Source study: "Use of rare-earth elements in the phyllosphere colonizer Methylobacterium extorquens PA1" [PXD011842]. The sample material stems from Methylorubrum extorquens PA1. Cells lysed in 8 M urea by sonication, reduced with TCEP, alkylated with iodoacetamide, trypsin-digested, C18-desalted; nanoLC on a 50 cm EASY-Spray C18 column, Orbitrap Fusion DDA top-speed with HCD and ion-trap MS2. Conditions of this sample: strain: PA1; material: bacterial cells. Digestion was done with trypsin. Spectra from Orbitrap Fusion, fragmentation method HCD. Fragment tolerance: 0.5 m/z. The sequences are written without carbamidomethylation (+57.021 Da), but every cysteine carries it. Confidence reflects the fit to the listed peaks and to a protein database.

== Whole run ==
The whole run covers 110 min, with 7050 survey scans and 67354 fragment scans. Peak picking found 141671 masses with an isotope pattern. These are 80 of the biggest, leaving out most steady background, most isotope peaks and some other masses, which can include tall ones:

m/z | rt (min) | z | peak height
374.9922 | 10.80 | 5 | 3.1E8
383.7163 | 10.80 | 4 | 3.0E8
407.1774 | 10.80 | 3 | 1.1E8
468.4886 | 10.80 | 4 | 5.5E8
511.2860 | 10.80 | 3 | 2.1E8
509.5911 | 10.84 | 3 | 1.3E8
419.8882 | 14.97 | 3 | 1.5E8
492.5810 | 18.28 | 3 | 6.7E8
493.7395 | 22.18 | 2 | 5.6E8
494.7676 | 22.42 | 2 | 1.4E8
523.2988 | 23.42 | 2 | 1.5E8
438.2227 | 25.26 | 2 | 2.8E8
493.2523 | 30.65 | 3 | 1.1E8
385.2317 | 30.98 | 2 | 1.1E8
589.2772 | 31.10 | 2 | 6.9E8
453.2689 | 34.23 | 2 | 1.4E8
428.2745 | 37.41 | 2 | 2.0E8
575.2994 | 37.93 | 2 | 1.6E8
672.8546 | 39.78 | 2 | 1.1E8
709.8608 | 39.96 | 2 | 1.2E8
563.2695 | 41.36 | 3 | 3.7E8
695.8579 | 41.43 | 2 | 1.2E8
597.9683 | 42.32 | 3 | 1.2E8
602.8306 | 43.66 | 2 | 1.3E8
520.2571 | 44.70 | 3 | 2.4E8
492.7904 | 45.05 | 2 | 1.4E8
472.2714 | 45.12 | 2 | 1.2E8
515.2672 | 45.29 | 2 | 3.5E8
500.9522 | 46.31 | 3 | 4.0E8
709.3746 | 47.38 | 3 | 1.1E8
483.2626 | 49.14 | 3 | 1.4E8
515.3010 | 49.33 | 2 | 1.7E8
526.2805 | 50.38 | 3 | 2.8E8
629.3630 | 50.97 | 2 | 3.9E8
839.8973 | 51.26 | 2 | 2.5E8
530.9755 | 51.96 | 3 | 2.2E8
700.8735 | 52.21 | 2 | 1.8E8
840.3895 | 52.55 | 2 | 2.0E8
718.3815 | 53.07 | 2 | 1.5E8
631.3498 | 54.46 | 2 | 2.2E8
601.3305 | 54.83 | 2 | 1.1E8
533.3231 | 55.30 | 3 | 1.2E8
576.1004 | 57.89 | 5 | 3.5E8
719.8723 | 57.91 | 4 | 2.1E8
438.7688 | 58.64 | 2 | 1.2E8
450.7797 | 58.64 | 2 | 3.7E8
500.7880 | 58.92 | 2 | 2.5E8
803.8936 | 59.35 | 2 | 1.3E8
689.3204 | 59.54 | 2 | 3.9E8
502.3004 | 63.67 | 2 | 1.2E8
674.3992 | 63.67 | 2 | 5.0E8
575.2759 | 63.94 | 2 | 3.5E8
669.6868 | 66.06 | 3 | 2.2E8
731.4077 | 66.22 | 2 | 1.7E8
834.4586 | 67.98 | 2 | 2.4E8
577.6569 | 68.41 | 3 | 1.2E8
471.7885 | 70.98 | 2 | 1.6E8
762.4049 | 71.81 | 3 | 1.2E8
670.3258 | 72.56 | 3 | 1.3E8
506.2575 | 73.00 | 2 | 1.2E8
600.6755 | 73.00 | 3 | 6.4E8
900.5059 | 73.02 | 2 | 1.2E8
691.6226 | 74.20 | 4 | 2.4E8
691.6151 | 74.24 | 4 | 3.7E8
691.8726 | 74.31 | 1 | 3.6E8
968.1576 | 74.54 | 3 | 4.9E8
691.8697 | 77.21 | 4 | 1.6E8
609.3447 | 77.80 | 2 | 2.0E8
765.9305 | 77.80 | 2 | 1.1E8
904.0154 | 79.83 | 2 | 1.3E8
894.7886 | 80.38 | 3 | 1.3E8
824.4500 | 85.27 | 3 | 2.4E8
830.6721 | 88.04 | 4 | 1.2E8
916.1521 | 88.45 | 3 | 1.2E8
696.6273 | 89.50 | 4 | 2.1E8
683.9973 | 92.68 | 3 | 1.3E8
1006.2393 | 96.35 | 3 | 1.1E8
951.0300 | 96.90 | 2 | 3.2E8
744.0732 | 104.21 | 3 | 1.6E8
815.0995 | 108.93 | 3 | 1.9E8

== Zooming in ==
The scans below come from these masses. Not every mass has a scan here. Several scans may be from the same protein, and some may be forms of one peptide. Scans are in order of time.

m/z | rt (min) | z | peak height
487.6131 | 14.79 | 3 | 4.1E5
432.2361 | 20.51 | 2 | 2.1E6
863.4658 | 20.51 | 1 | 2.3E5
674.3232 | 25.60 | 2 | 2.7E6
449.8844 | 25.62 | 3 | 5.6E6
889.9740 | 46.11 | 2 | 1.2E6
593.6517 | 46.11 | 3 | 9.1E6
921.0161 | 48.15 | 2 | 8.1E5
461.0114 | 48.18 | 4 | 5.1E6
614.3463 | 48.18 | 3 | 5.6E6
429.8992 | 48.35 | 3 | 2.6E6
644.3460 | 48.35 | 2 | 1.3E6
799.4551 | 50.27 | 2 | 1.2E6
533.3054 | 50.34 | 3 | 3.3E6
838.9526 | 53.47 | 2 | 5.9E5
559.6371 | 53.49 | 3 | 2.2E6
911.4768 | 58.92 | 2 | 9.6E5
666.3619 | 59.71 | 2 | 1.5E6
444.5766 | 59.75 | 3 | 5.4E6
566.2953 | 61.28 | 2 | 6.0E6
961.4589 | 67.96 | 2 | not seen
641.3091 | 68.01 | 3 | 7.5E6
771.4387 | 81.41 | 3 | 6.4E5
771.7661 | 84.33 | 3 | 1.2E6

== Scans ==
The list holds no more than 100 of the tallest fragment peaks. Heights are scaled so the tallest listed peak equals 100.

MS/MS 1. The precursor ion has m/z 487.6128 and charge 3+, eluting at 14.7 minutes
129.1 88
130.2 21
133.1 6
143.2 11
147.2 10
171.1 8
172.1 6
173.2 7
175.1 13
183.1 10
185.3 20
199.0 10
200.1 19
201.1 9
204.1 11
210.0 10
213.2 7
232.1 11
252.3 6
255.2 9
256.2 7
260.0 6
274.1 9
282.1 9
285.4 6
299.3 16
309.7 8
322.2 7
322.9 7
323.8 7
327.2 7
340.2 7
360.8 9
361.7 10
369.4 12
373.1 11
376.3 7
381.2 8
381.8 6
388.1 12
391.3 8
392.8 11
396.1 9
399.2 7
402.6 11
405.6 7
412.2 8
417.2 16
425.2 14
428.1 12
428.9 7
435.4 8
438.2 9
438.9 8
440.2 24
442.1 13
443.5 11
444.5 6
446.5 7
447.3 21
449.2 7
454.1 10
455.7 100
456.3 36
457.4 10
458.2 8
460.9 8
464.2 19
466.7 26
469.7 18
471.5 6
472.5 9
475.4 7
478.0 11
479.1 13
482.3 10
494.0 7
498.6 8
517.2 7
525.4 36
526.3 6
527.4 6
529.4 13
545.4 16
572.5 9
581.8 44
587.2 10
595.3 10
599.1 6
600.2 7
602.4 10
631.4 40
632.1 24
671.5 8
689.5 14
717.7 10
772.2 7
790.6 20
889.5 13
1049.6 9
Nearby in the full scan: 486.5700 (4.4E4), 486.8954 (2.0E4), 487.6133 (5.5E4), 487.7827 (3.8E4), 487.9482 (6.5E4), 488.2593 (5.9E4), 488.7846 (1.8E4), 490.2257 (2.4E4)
Top candidate: AKVLCVTSGKGGVGK
Confidence in the match: confident
Protein: Septum site-determining protein MinD (minD, A0A1S1P9K6, Methylorubrum extorquens)
Annotation: 147.2 [y1], 204.1 [y2], 417.2 [y5], 545.4 [y6], 602.4 [y7], 689.5 [y8], 790.6 [y9], 889.5 [y10], 1049.6 [y11], 525.4 [y11 2+], 581.8 [y12 2+], 631.4 [y13 2+], 200.1 [b2], 299.3 [b3], 412.2 [b4], 671.5 [b6], 129.1 [y1-H2O], 527.4 [y6-H2O]

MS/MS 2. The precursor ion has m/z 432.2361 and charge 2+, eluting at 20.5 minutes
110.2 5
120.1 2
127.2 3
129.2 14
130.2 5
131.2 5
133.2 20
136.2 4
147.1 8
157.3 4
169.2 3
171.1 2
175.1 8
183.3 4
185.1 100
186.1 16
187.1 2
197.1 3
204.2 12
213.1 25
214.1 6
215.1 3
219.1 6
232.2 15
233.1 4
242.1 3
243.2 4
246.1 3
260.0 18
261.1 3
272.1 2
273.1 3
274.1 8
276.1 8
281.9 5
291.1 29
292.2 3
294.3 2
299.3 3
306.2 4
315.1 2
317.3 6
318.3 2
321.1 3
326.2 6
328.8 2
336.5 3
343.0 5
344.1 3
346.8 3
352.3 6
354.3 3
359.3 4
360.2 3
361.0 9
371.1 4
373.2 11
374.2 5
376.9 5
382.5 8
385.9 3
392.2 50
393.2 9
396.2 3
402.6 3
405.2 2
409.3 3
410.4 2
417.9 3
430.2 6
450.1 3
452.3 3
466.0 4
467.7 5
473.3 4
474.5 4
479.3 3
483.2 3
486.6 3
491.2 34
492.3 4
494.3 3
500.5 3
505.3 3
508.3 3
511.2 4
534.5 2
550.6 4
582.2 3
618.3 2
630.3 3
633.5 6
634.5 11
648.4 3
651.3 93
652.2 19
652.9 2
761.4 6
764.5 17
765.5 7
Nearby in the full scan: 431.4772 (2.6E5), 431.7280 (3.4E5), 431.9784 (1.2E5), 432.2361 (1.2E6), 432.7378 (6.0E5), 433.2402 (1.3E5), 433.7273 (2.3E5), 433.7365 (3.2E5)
Top candidate: VLCVTSGK
Confidence in the match: confident
Protein: Septum site-determining protein MinD (minD, A0A1S1P9K6, Methylorubrum extorquens)
Annotation: 147.1 [y1], 204.2 [y2], 291.1 [y3], 392.2 [y4], 491.2 [y5], 651.3 [y6], 764.5 [y7], 213.1 [b2], 373.2 [b3], 273.1 [y3-H2O], 274.1 [y3-NH3], 473.3 [y5-H2O], 185.1 [a2], 393.2 [y4 13C], 492.3 [y5 13C], 652.2 [y6 13C], 765.5 [y7 13C]

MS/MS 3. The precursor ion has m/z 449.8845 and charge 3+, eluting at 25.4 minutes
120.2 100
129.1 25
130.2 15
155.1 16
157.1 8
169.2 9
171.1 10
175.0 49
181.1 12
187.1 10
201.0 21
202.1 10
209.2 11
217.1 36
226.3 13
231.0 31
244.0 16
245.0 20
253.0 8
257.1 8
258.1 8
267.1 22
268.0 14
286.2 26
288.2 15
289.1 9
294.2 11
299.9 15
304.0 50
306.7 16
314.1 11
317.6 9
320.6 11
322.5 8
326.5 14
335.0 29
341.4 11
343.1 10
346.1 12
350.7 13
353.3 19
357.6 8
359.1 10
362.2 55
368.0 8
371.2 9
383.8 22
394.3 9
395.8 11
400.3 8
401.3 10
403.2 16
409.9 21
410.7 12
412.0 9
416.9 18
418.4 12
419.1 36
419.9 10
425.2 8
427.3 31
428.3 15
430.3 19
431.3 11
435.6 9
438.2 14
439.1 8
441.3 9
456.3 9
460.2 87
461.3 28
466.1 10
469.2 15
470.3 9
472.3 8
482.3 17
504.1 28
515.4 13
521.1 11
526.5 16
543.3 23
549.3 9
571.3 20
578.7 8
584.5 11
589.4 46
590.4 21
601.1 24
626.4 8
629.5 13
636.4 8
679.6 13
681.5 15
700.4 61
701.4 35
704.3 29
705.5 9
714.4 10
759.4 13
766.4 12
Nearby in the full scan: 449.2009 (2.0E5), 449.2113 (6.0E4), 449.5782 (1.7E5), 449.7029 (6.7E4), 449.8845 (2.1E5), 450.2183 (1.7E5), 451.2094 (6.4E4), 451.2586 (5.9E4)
Top candidate: DKDALTDEGVER
Confidence in the match: confident
Protein: Septum site-determining protein MinD (minD, A0A1S1P9K6, Methylorubrum extorquens)
Annotation: 175.0 [y1], 304.0 [y2], 460.2 [y4], 589.4 [y5], 704.3 [y6], 244.0 [b2], 359.1 [b3], 430.3 [b4], 543.3 [b5], 759.4 [b7], 403.2 [y3 or y7 2+], 461.3 [y4 13C], 590.4 [y5 13C], 705.5 [y6 13C]

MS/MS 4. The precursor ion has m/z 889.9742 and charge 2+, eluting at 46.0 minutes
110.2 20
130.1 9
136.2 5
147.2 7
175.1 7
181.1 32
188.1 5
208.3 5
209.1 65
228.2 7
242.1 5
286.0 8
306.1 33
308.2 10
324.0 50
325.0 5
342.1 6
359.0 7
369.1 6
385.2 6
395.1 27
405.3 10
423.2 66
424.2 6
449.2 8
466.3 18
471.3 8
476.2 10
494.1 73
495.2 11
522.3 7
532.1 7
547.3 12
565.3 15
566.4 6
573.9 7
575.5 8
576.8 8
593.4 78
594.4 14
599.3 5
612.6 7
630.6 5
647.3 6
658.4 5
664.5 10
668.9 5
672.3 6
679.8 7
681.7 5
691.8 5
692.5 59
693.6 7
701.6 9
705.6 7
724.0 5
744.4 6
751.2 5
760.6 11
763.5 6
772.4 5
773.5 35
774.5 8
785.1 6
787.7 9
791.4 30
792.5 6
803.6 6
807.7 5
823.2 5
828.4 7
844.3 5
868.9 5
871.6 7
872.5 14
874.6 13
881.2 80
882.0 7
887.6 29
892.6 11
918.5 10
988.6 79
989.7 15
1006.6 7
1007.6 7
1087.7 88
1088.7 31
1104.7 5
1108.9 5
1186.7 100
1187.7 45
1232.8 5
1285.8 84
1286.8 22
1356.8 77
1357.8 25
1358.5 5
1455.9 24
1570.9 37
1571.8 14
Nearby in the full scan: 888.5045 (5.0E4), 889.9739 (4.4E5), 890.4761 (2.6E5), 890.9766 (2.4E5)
Top candidate: HADVAVVVTNPEVSSVR
Confidence in the match: confident
Protein: Septum site-determining protein MinD (minD, A0A1S1P9K6, Methylorubrum extorquens)
Annotation: 175.1 [y1], 547.3 [y5], 773.5 [y7], 887.6 [y8], 988.6 [y9], 1087.7 [y10], 1186.7 [y11], 1285.8 [y12], 1356.8 [y13], 1455.9 [y14], 1570.9 [y15], 209.1 [b2], 324.0 [b3], 423.2 [b4], 593.4 [b6], 692.5 [b7], 791.4 [b8], 892.6 [b9], 1006.6 [b10], 1232.8 [b12], 658.4 [y6-H2O], 306.1 [b3-H2O], 405.3 [b4-H2O], 476.2 [b5-H2O], 874.6 [b9-H2O], 181.1 [a2], 466.3 [a5], 565.3 [a6], 664.5 [a7], 763.5 [a8], 881.2 [prec-H2O 2+], 424.2 [b4 13C], 594.4 [b6 13C], 693.6 [b7 13C], 774.5 [y7 13C], 792.5 [b8 13C], 989.7 [y9 13C], 1088.7 [y10 13C], 1187.7 [y11 13C], 1286.8 [y12 13C], 1357.8 [y13 13C], 1571.8 [y15 13C]

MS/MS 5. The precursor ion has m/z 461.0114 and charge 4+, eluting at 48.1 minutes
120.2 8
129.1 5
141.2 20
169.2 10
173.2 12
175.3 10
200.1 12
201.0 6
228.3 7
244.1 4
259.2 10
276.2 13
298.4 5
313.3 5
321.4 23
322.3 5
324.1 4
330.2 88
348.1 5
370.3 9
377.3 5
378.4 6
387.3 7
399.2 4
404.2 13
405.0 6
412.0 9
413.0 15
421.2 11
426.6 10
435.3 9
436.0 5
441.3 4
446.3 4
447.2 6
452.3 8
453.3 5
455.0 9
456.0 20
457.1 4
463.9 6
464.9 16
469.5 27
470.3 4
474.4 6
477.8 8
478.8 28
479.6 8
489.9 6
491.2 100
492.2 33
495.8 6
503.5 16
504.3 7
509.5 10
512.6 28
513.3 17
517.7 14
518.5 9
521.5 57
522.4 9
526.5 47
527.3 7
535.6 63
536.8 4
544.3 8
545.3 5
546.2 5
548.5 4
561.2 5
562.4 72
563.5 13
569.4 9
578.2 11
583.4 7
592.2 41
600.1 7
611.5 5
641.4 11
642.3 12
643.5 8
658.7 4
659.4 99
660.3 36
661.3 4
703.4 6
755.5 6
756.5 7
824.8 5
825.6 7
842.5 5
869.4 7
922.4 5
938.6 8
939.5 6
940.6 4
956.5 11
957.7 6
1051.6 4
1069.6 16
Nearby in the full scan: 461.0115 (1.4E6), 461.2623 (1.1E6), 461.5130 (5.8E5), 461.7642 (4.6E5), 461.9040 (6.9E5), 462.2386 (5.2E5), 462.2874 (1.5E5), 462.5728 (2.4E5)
Top candidate: DKRLENLSLLPASQTR
Confidence in the match: confident
Protein: Septum site-determining protein MinD (minD, A0A1S1P9K6, Methylorubrum extorquens)
Annotation: 175.3 [y1], 276.2 [y2], 404.2 [y3], 491.2 [y4], 562.4 [y5], 659.4 [y6], 330.2 [y6 2+], 244.1 [b2], 642.3 [b5], 869.4 [b7], 435.3 [b7 2+], 956.5 [b8], 478.8 [b8 2+], 1069.6 [b9], 535.6 [b9 2+], 592.2 [b10 2+], 259.2 [y2-NH3], 544.3 [y5-H2O], 641.4 [y6-H2O], 477.8 [y9-H2O 2+], 1051.6 [b9-H2O], 526.5 [b9-H2O 2+], 492.2 [y4 13C], 563.5 [y5 13C], 660.3 [y6 13C], 957.7 [b8 13C]

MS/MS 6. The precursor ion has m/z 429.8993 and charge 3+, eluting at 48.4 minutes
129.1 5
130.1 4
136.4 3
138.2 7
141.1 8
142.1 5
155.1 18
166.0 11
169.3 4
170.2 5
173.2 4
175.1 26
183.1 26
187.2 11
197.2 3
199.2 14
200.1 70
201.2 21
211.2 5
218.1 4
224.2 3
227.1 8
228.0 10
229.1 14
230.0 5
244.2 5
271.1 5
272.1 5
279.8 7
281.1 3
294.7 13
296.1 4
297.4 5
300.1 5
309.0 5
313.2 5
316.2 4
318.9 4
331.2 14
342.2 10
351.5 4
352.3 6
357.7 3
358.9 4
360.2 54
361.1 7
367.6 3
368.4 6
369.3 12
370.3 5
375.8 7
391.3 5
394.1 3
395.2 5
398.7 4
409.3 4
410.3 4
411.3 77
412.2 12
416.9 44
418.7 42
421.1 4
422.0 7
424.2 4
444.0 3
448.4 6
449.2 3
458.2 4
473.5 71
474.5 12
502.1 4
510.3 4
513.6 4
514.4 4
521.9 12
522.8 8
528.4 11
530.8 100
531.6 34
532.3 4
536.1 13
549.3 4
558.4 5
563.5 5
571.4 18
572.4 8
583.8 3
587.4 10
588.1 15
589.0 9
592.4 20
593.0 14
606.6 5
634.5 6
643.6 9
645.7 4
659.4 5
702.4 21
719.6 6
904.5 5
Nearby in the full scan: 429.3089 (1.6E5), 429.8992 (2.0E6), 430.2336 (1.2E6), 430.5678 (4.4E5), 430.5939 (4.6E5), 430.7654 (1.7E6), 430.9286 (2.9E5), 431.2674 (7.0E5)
Top candidate: NLDLIMGAERR
Confidence in the match: confident
Protein: Septum site-determining protein MinD (minD, A0A1S1P9K6, Methylorubrum extorquens)
Annotation: 175.1 [y1], 331.2 [y2], 166.0 [y2 2+], 531.6 [y4], 588.1 [y5], 294.7 [y5 2+], 360.2 [y6 2+], 416.9 [y7 2+], 473.5 [y8 2+], 530.8 [y9 2+], 587.4 [y10 2+], 228.0 [b2], 521.9 [y9-H2O 2+], 200.1 [a2]

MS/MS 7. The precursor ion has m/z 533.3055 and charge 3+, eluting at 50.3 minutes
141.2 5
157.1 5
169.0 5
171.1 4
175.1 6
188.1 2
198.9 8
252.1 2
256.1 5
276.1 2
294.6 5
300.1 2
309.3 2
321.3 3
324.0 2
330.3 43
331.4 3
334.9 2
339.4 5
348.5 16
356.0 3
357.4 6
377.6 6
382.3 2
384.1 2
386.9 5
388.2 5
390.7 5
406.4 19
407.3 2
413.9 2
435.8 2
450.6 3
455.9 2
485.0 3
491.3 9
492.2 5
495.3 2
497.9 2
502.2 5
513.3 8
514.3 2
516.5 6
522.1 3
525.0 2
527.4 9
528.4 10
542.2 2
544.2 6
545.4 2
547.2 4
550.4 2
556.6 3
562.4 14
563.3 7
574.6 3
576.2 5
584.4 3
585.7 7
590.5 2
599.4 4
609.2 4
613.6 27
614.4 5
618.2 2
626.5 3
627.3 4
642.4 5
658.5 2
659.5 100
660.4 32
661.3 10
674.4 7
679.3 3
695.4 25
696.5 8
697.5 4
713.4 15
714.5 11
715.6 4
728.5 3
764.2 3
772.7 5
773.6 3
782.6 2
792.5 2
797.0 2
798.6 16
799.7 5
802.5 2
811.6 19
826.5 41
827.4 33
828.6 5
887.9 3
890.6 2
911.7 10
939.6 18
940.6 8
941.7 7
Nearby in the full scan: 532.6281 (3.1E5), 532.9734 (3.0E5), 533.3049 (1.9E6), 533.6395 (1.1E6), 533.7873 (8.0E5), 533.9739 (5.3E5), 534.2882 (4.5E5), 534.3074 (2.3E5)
Compared with scan 5, this peptide measures about 243.12 Da lighter. Recurring here: that scan's y4, y5, y6 and y6 2+. Shifted by that mass: that scan's b7 to 626.5 (b5 here), b8 to 713.4 (b6 here), b9 to 826.5 (b7 here).
Top candidate: RLENLSLLPASQTR
Confidence in the match: confident
Protein: Septum site-determining protein MinD (minD, A0A1S1P9K6, Methylorubrum extorquens)
Annotation: 491.3 [y4], 562.4 [y5], 659.5 [y6], 330.3 [y6 2+], 513.3 [b4], 626.5 [b5], 713.4 [b6], 826.5 [b7], 939.6 [b8], 382.3 [b3-NH3], 495.3 [b4-H2O], 695.4 [b6-H2O], 798.6 [a7], 911.7 [a8], 527.4 [prec-H2O 3+], 514.3 [b4 13C], 660.4 [y6 13C], 696.5 [b6-H2O 13C], 940.6 [b8 13C]

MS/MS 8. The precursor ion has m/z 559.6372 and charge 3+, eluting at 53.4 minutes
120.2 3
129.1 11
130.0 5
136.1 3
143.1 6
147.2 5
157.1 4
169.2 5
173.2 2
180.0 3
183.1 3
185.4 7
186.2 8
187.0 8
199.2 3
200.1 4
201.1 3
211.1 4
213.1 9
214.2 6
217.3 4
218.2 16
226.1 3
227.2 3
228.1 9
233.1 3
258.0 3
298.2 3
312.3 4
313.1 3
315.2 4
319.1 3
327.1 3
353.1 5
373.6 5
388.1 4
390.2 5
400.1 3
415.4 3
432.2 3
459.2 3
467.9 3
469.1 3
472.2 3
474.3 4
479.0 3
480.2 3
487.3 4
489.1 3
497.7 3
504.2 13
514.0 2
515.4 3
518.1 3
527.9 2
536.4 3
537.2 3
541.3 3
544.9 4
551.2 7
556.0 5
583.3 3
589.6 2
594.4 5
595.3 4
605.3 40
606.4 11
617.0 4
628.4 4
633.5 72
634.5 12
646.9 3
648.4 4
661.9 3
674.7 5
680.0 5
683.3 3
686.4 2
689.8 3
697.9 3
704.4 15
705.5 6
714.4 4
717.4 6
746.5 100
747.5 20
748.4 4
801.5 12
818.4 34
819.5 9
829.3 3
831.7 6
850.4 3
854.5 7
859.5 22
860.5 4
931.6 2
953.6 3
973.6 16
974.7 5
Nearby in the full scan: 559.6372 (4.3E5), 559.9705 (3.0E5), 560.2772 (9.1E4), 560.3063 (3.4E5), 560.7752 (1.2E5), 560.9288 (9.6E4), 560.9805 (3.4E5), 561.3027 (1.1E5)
Top candidate: RVVYDLINVTNGDAK
Confidence in the match: confident
Protein: Septum site-determining protein MinD (minD, A0A1S1P9K6, Methylorubrum extorquens)
Annotation: 147.2 [y1], 218.2 [y2], 390.2 [y4], 504.2 [y5], 605.3 [y6], 704.4 [y7], 818.4 [y8], 931.6 [y9], 633.5 [b5], 746.5 [b6], 859.5 [b7], 973.6 [b8], 315.2 [y3-H2O], 801.5 [y8-NH3], 228.1 [a2], 129.1 [a1 or y1-H2O], 136.1 [immonium Y], 606.4 [y6 13C], 634.5 [b5 13C], 705.5 [y7 13C], 747.5 [b6 13C], 819.5 [y8 13C], 860.5 [b7 13C], 974.7 [b8 13C]

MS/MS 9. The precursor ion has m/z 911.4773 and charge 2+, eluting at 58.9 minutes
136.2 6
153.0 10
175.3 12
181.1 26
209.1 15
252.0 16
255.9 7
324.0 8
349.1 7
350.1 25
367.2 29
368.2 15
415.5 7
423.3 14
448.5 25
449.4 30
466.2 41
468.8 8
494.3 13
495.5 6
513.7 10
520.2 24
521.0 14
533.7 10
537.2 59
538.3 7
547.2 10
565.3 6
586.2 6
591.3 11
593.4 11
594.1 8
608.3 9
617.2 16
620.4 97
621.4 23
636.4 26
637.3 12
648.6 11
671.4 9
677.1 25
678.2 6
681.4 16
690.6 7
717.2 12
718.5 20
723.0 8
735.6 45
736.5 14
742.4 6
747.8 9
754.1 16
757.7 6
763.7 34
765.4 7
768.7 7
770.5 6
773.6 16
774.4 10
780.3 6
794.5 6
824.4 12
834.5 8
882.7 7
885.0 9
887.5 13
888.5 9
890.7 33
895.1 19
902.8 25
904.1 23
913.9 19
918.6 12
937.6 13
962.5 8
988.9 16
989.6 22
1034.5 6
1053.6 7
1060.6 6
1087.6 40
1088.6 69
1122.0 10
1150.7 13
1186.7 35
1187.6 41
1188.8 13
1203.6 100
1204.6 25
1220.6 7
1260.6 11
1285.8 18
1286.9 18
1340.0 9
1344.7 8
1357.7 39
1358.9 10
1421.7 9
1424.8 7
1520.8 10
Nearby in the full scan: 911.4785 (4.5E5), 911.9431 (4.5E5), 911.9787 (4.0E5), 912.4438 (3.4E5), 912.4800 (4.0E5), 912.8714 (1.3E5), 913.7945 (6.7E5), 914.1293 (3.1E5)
Against scan 4, the neutral mass is about 43.01 Da heavier. The peaks in common include scan 4's y1, y7, y8, y10, y11 and y12. Moved by the same mass: scan 4's b3 to 367.2, b4 to 466.2, b6 to 636.4, b7 to 735.6, b8 to 834.5.
Top candidate: (carb)-HADVAVVVTNPEVSSVR
Confidence in the match: fairly confident
Protein: Septum site-determining protein MinD (minD, A0A1S1P9K6, Methylorubrum extorquens)
Annotation: 175.3 [y1], 773.6 [y7], 887.5 [y8], 1087.6 [y10], 1186.7 [y11], 1285.8 [y12], 181.1 [b1], 367.2 [b3], 466.2 [b4], 537.2 [b5], 636.4 [b6], 735.6 [b7], 834.5 [b8], 349.1 [b3-H2O], 1357.7 [b13-NH3], 608.3 [a6], 1520.8 [a15], 902.8 [prec-H2O 2+], 538.3 [b5 13C], 637.3 [b6 13C], 736.5 [b7 13C], 774.4 [y7 13C], 888.5 [y8 13C], 1358.9 [b13-NH3 13C]

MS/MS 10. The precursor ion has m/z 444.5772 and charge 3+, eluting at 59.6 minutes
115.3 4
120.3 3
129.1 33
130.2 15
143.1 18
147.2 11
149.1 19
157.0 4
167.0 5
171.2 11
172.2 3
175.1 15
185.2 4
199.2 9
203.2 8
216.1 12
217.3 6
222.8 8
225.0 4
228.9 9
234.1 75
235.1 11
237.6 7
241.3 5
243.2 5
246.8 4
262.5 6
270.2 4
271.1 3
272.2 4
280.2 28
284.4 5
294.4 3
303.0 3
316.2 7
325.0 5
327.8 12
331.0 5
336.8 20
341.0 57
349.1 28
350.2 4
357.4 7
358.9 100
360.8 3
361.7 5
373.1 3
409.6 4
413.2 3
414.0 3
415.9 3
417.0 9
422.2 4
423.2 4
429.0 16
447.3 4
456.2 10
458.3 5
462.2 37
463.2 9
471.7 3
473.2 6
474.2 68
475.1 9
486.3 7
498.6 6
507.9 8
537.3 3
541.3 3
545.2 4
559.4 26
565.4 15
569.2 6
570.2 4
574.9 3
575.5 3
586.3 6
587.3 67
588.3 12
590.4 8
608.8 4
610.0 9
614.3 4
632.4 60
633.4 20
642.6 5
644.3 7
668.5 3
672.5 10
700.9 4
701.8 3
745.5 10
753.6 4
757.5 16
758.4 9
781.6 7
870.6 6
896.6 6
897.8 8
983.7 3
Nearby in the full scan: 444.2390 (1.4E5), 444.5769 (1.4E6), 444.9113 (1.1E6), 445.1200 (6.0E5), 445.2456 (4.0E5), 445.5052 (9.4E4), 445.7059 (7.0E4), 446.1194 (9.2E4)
Top candidate: DSDRIIGLLDSK
Confidence in the match: confident
Protein: Septum site-determining protein MinD (minD, A0A1S1P9K6, Methylorubrum extorquens)
Annotation: 147.2 [y1], 234.1 [y2], 349.1 [y3], 462.2 [y4], 575.5 [y5], 632.4 [y6], 745.5 [y7], 507.9 [y9 2+], 565.4 [y10 2+], 203.2 [b2], 474.2 [b4], 587.3 [b5], 757.5 [b7], 870.6 [b8], 983.7 [b9], 129.1 [y1-H2O], 216.1 [y2-H2O], 456.2 [b4-H2O], 175.1 [a2 or y3 2+], 350.2 [y3 13C], 463.2 [y4 13C], 475.1 [b4 13C], 588.3 [b5 13C], 633.4 [y6 13C], 758.4 [b7 13C]

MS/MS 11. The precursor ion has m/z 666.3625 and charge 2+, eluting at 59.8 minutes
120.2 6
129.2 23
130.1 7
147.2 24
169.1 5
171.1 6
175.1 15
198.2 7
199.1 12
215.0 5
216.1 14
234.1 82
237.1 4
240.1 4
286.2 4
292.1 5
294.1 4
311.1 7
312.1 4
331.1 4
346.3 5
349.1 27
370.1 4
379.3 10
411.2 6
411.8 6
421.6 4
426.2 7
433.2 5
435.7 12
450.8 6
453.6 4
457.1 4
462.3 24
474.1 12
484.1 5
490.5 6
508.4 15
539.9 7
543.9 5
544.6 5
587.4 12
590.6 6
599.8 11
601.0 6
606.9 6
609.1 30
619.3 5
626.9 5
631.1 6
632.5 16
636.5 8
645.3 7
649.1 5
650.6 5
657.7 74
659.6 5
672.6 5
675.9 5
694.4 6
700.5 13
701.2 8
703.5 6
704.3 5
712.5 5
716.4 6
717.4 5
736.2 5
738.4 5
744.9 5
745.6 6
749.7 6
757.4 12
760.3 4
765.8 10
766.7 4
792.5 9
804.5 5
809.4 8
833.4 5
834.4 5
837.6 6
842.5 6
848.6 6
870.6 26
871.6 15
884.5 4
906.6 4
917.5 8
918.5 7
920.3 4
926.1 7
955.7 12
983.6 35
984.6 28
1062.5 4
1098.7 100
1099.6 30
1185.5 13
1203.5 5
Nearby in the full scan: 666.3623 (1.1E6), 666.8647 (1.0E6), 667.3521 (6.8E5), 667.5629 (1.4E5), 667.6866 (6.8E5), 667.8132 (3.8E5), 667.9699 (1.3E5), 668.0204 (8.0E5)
The same neutral mass as scan 10, at another charge and at about the same time. The peaks in common include scan 10's b7, b8, b9, y1, y2, y3, y4 and y6.
Top candidate: DSDRIIGLLDSK
Confidence in the match: confident
Protein: Septum site-determining protein MinD (minD, A0A1S1P9K6, Methylorubrum extorquens)
Annotation: 147.2 [y1], 234.1 [y2], 349.1 [y3], 462.3 [y4], 632.5 [y6], 609.1 [y11 2+], 474.1 [b4], 587.4 [b5], 700.5 [b6], 757.4 [b7], 379.3 [b7 2+], 870.6 [b8], 983.6 [b9], 1098.7 [b10], 1185.5 [b11], 129.2 [y1-H2O], 216.1 [y2-H2O], 175.1 [a2], 842.5 [a8], 657.7 [prec-H2O 2+], 871.6 [b8 13C], 984.6 [b9 13C], 1099.6 [b10 13C]

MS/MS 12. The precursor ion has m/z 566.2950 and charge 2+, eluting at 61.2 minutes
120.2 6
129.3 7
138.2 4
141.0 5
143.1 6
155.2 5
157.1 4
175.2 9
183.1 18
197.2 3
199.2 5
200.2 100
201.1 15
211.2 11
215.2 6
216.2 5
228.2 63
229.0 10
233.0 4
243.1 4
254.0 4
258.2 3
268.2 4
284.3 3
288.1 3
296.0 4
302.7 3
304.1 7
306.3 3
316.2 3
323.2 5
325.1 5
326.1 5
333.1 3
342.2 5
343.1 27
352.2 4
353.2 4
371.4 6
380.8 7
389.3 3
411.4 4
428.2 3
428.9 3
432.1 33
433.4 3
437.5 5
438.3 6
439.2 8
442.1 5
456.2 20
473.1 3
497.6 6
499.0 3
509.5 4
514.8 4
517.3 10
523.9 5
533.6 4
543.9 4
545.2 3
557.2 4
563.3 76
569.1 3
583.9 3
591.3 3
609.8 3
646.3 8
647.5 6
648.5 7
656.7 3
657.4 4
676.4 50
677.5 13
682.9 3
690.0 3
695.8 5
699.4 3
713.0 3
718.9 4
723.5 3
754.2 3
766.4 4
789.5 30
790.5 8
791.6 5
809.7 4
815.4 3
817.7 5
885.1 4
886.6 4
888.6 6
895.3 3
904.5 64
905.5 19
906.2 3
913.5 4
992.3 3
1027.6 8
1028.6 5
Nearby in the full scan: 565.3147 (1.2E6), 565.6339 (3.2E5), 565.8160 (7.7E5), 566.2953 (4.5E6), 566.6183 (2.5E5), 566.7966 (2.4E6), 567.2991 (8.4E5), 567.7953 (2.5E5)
Against scan 6, the neutral mass is about 156.10 Da lighter. Shared peaks include that scan's b2 and y1. Moved by the same mass: scan 6's y5 to 432.1 (y4 here).
Top candidate: NLDLIMGAER
Confidence in the match: confident
Protein: Septum site-determining protein MinD (minD, A0A1S1P9K6, Methylorubrum extorquens)
Annotation: 175.2 [y1], 432.1 [y4], 563.3 [y5], 676.4 [y6], 789.5 [y7], 904.5 [y8], 228.2 [b2], 343.1 [b3], 456.2 [b4], 211.2 [b2-NH3], 325.1 [b3-H2O], 438.3 [b4-H2O], 200.2 [a2], 677.5 [y6 13C], 790.5 [y7 13C], 905.5 [y8 13C]

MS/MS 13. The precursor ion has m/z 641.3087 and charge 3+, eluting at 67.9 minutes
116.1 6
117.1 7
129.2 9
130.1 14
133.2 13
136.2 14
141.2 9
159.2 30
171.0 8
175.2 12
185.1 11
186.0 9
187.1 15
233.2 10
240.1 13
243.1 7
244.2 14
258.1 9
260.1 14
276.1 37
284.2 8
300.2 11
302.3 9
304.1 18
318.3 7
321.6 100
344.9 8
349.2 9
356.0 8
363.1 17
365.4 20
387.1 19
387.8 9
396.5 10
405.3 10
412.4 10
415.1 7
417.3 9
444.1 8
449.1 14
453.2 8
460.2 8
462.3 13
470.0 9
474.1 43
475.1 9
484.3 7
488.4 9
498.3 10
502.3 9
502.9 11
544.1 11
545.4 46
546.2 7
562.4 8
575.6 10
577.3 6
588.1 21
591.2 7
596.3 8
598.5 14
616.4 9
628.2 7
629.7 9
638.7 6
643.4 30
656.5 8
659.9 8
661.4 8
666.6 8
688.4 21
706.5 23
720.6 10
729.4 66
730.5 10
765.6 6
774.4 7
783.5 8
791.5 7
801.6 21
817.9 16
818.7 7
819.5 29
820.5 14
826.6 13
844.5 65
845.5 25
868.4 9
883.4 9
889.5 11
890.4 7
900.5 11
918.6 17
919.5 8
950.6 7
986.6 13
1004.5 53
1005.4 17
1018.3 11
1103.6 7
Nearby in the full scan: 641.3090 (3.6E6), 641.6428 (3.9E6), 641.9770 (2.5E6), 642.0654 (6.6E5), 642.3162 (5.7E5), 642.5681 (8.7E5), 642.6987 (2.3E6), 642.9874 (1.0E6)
Top candidate: EKFDWIVCDSPAGIER
Confidence in the match: confident
Protein: Septum site-determining protein MinD (minD, A0A1S1P9K6, Methylorubrum extorquens)
Annotation: 175.2 [y1], 304.1 [y2], 417.3 [y3], 474.1 [y4], 545.4 [y5], 321.6 [y6 2+], 729.4 [y7], 365.4 [y7 2+], 844.5 [y8], 1004.5 [y9], 502.9 [y9 2+], 1103.6 [y10], 258.1 [b2], 405.3 [b3], 706.5 [b5], 819.5 [b6], 918.6 [b7], 240.1 [b2-H2O], 502.3 [b4-H2O], 688.4 [b5-H2O], 900.5 [b7-H2O], 791.5 [a6], 159.2 [immonium W], 475.1 [y4 13C], 546.2 [y5 13C], 730.5 [y7 13C], 820.5 [b6 13C], 845.5 [y8 13C], 919.5 [b7 13C], 1005.4 [y9 13C]

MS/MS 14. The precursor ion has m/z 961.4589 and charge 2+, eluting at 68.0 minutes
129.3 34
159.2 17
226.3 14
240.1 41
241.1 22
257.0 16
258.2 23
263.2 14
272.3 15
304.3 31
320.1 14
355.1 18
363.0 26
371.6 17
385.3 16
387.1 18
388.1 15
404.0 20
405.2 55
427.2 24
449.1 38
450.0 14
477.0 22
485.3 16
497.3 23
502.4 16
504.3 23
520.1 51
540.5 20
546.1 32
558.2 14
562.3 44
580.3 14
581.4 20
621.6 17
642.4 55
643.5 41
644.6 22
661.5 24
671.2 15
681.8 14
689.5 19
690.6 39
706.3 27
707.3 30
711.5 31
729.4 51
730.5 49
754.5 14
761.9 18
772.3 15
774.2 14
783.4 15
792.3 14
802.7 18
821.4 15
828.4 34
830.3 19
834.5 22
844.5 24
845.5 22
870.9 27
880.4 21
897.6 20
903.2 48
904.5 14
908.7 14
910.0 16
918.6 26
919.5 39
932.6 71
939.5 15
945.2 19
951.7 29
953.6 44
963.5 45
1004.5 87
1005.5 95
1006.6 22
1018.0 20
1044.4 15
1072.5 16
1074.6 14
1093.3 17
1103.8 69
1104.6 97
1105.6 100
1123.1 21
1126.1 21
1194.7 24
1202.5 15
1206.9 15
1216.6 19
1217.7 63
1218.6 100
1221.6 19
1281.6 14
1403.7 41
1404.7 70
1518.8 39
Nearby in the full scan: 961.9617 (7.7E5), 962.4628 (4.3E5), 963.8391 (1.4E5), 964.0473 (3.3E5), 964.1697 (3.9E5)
The same neutral mass as scan 13, in a different charge state and at about the same time. Shared peaks include scan 13's b3, b5, b7, y2, y7, y8, y9 and y10.
Top candidate: EKFDWIVCDSPAGIER
Confidence in the match: confident
Protein: Septum site-determining protein MinD (minD, A0A1S1P9K6, Methylorubrum extorquens)
Annotation: 304.3 [y2], 642.4 [y6], 729.4 [y7], 844.5 [y8], 1004.5 [y9], 1103.8 [y10], 1216.6 [y11], 258.2 [b2], 405.2 [b3], 520.1 [b4], 706.3 [b5], 918.6 [b7], 240.1 [b2-H2O], 387.1 [b3-H2O], 502.4 [b4-H2O], 159.2 [immonium W]

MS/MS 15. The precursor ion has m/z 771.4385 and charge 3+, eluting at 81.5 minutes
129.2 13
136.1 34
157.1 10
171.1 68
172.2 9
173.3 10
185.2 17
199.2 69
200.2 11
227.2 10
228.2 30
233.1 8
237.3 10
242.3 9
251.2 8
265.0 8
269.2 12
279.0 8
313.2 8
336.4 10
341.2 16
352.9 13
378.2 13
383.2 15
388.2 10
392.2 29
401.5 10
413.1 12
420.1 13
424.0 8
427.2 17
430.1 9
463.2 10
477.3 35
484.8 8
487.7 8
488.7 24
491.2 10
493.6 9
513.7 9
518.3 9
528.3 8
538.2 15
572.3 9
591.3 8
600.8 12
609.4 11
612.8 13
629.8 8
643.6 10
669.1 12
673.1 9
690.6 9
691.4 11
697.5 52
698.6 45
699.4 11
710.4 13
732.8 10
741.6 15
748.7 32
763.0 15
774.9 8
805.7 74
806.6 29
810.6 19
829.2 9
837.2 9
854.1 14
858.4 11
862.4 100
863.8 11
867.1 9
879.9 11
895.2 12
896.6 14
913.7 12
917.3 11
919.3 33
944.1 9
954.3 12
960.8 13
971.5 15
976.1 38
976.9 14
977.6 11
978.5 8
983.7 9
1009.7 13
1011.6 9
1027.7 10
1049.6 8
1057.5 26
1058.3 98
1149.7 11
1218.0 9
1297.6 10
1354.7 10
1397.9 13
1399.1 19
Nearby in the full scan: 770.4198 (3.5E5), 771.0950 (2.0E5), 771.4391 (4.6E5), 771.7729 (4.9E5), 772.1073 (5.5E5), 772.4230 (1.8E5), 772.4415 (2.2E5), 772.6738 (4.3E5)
Top candidate: VVYDLINVTNGDAKLPQALIR
Confidence in the match: confident
Protein: Septum site-determining protein MinD (minD, A0A1S1P9K6, Methylorubrum extorquens)
Annotation: 401.5 [y3], 697.5 [y6], 810.6 [y7], 1009.7 [y9], 748.7 [y14 2+], 805.7 [y15 2+], 862.4 [y16 2+], 976.1 [y18 2+], 1057.5 [y19 2+], 199.2 [b2], 477.3 [b4], 157.1 [y1-H2O], 572.3 [b5-H2O], 171.1 [a2], 136.1 [immonium Y]

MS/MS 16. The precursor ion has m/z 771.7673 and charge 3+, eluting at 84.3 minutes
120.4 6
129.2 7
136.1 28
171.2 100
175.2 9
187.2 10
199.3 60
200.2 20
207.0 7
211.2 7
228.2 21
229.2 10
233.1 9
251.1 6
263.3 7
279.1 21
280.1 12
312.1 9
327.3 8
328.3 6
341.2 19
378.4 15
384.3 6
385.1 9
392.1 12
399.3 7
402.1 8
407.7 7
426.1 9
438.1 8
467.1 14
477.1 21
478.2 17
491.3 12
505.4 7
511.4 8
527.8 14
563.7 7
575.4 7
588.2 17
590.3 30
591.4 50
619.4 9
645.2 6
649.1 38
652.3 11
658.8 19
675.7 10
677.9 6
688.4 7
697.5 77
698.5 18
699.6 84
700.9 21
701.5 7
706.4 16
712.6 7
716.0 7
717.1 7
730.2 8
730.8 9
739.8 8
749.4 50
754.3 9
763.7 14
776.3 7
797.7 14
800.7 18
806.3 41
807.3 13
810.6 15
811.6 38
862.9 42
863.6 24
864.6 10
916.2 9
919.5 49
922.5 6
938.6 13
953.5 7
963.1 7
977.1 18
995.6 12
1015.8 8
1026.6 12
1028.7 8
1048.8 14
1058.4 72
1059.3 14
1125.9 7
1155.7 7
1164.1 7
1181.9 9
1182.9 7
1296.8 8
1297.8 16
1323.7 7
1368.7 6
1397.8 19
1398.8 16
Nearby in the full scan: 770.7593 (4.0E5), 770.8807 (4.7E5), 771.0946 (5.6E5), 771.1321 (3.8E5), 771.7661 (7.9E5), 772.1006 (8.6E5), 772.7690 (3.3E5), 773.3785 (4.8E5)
Relative to scan 15, the neutral mass is about 0.99 Da heavier. Recurring here: scan 15's b2, b4, y6 and y7.
Top candidate: VVYDLINVTN(deam)GDAKLPQALIR
Confidence in the match: confident
Protein: Septum site-determining protein MinD (minD, A0A1S1P9K6, Methylorubrum extorquens)
Annotation: 175.2 [y1], 697.5 [y6], 810.6 [y7], 938.6 [y8], 505.4 [y9 2+], 1181.9 [y11], 591.4 [y11 2+], 1296.8 [y12], 649.1 [y12 2+], 1397.8 [y13], 699.6 [y13 2+], 806.3 [y15 2+], 862.9 [y16 2+], 1058.4 [y19 2+], 199.3 [b2], 477.1 [b4], 590.3 [b5], 688.4 [b13 2+], 384.3 [y3-NH3], 171.2 [a2], 136.1 [immonium Y], 698.5 [y6 13C], 1182.9 [y11 13C], 1398.8 [y13 13C]

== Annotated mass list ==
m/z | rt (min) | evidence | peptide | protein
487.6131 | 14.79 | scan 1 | AKVLCVTSGKGGVGK | minD
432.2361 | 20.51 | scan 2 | VLCVTSGK | minD
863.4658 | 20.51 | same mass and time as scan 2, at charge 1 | VLCVTSGK | minD
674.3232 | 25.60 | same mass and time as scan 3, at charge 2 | DKDALTDEGVER | minD
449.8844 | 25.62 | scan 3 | DKDALTDEGVER | minD
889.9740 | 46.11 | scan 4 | HADVAVVVTNPEVSSVR | minD
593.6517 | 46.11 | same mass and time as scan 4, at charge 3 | HADVAVVVTNPEVSSVR | minD
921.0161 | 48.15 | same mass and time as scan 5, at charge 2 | DKRLENLSLLPASQTR | minD
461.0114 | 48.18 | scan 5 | DKRLENLSLLPASQTR | minD
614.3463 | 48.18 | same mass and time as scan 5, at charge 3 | DKRLENLSLLPASQTR | minD
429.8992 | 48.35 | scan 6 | NLDLIMGAERR | minD
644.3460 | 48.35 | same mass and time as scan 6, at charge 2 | NLDLIMGAERR | minD
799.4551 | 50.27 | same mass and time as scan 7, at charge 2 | RLENLSLLPASQTR | minD
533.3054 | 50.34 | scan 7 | RLENLSLLPASQTR | minD
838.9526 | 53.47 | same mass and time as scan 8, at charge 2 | RVVYDLINVTNGDAK | minD
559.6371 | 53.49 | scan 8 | RVVYDLINVTNGDAK | minD
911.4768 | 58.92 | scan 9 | (carb)-HADVAVVVTNPEVSSVR | minD
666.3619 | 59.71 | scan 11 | DSDRIIGLLDSK | minD
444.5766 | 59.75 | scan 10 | DSDRIIGLLDSK | minD
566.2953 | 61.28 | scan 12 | NLDLIMGAER | minD
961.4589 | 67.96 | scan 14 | EKFDWIVCDSPAGIER | minD
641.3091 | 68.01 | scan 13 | EKFDWIVCDSPAGIER | minD
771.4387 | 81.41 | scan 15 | VVYDLINVTNGDAKLPQALIR | minD
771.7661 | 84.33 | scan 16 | VVYDLINVTN(deam)GDAKLPQALIR | minD

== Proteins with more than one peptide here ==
- Scans 1, 2, 3, 4, 5, 6, 7, 8, 9, 10, 11, 12, 13, 14, 15 and 16: 12 peptides of Septum site-determining protein MinD (minD, A0A1S1P9K6, Methylorubrum extorquens). These scans cover residues 2-16, 45-104, 111-126 and 134-162 of its 271 residues.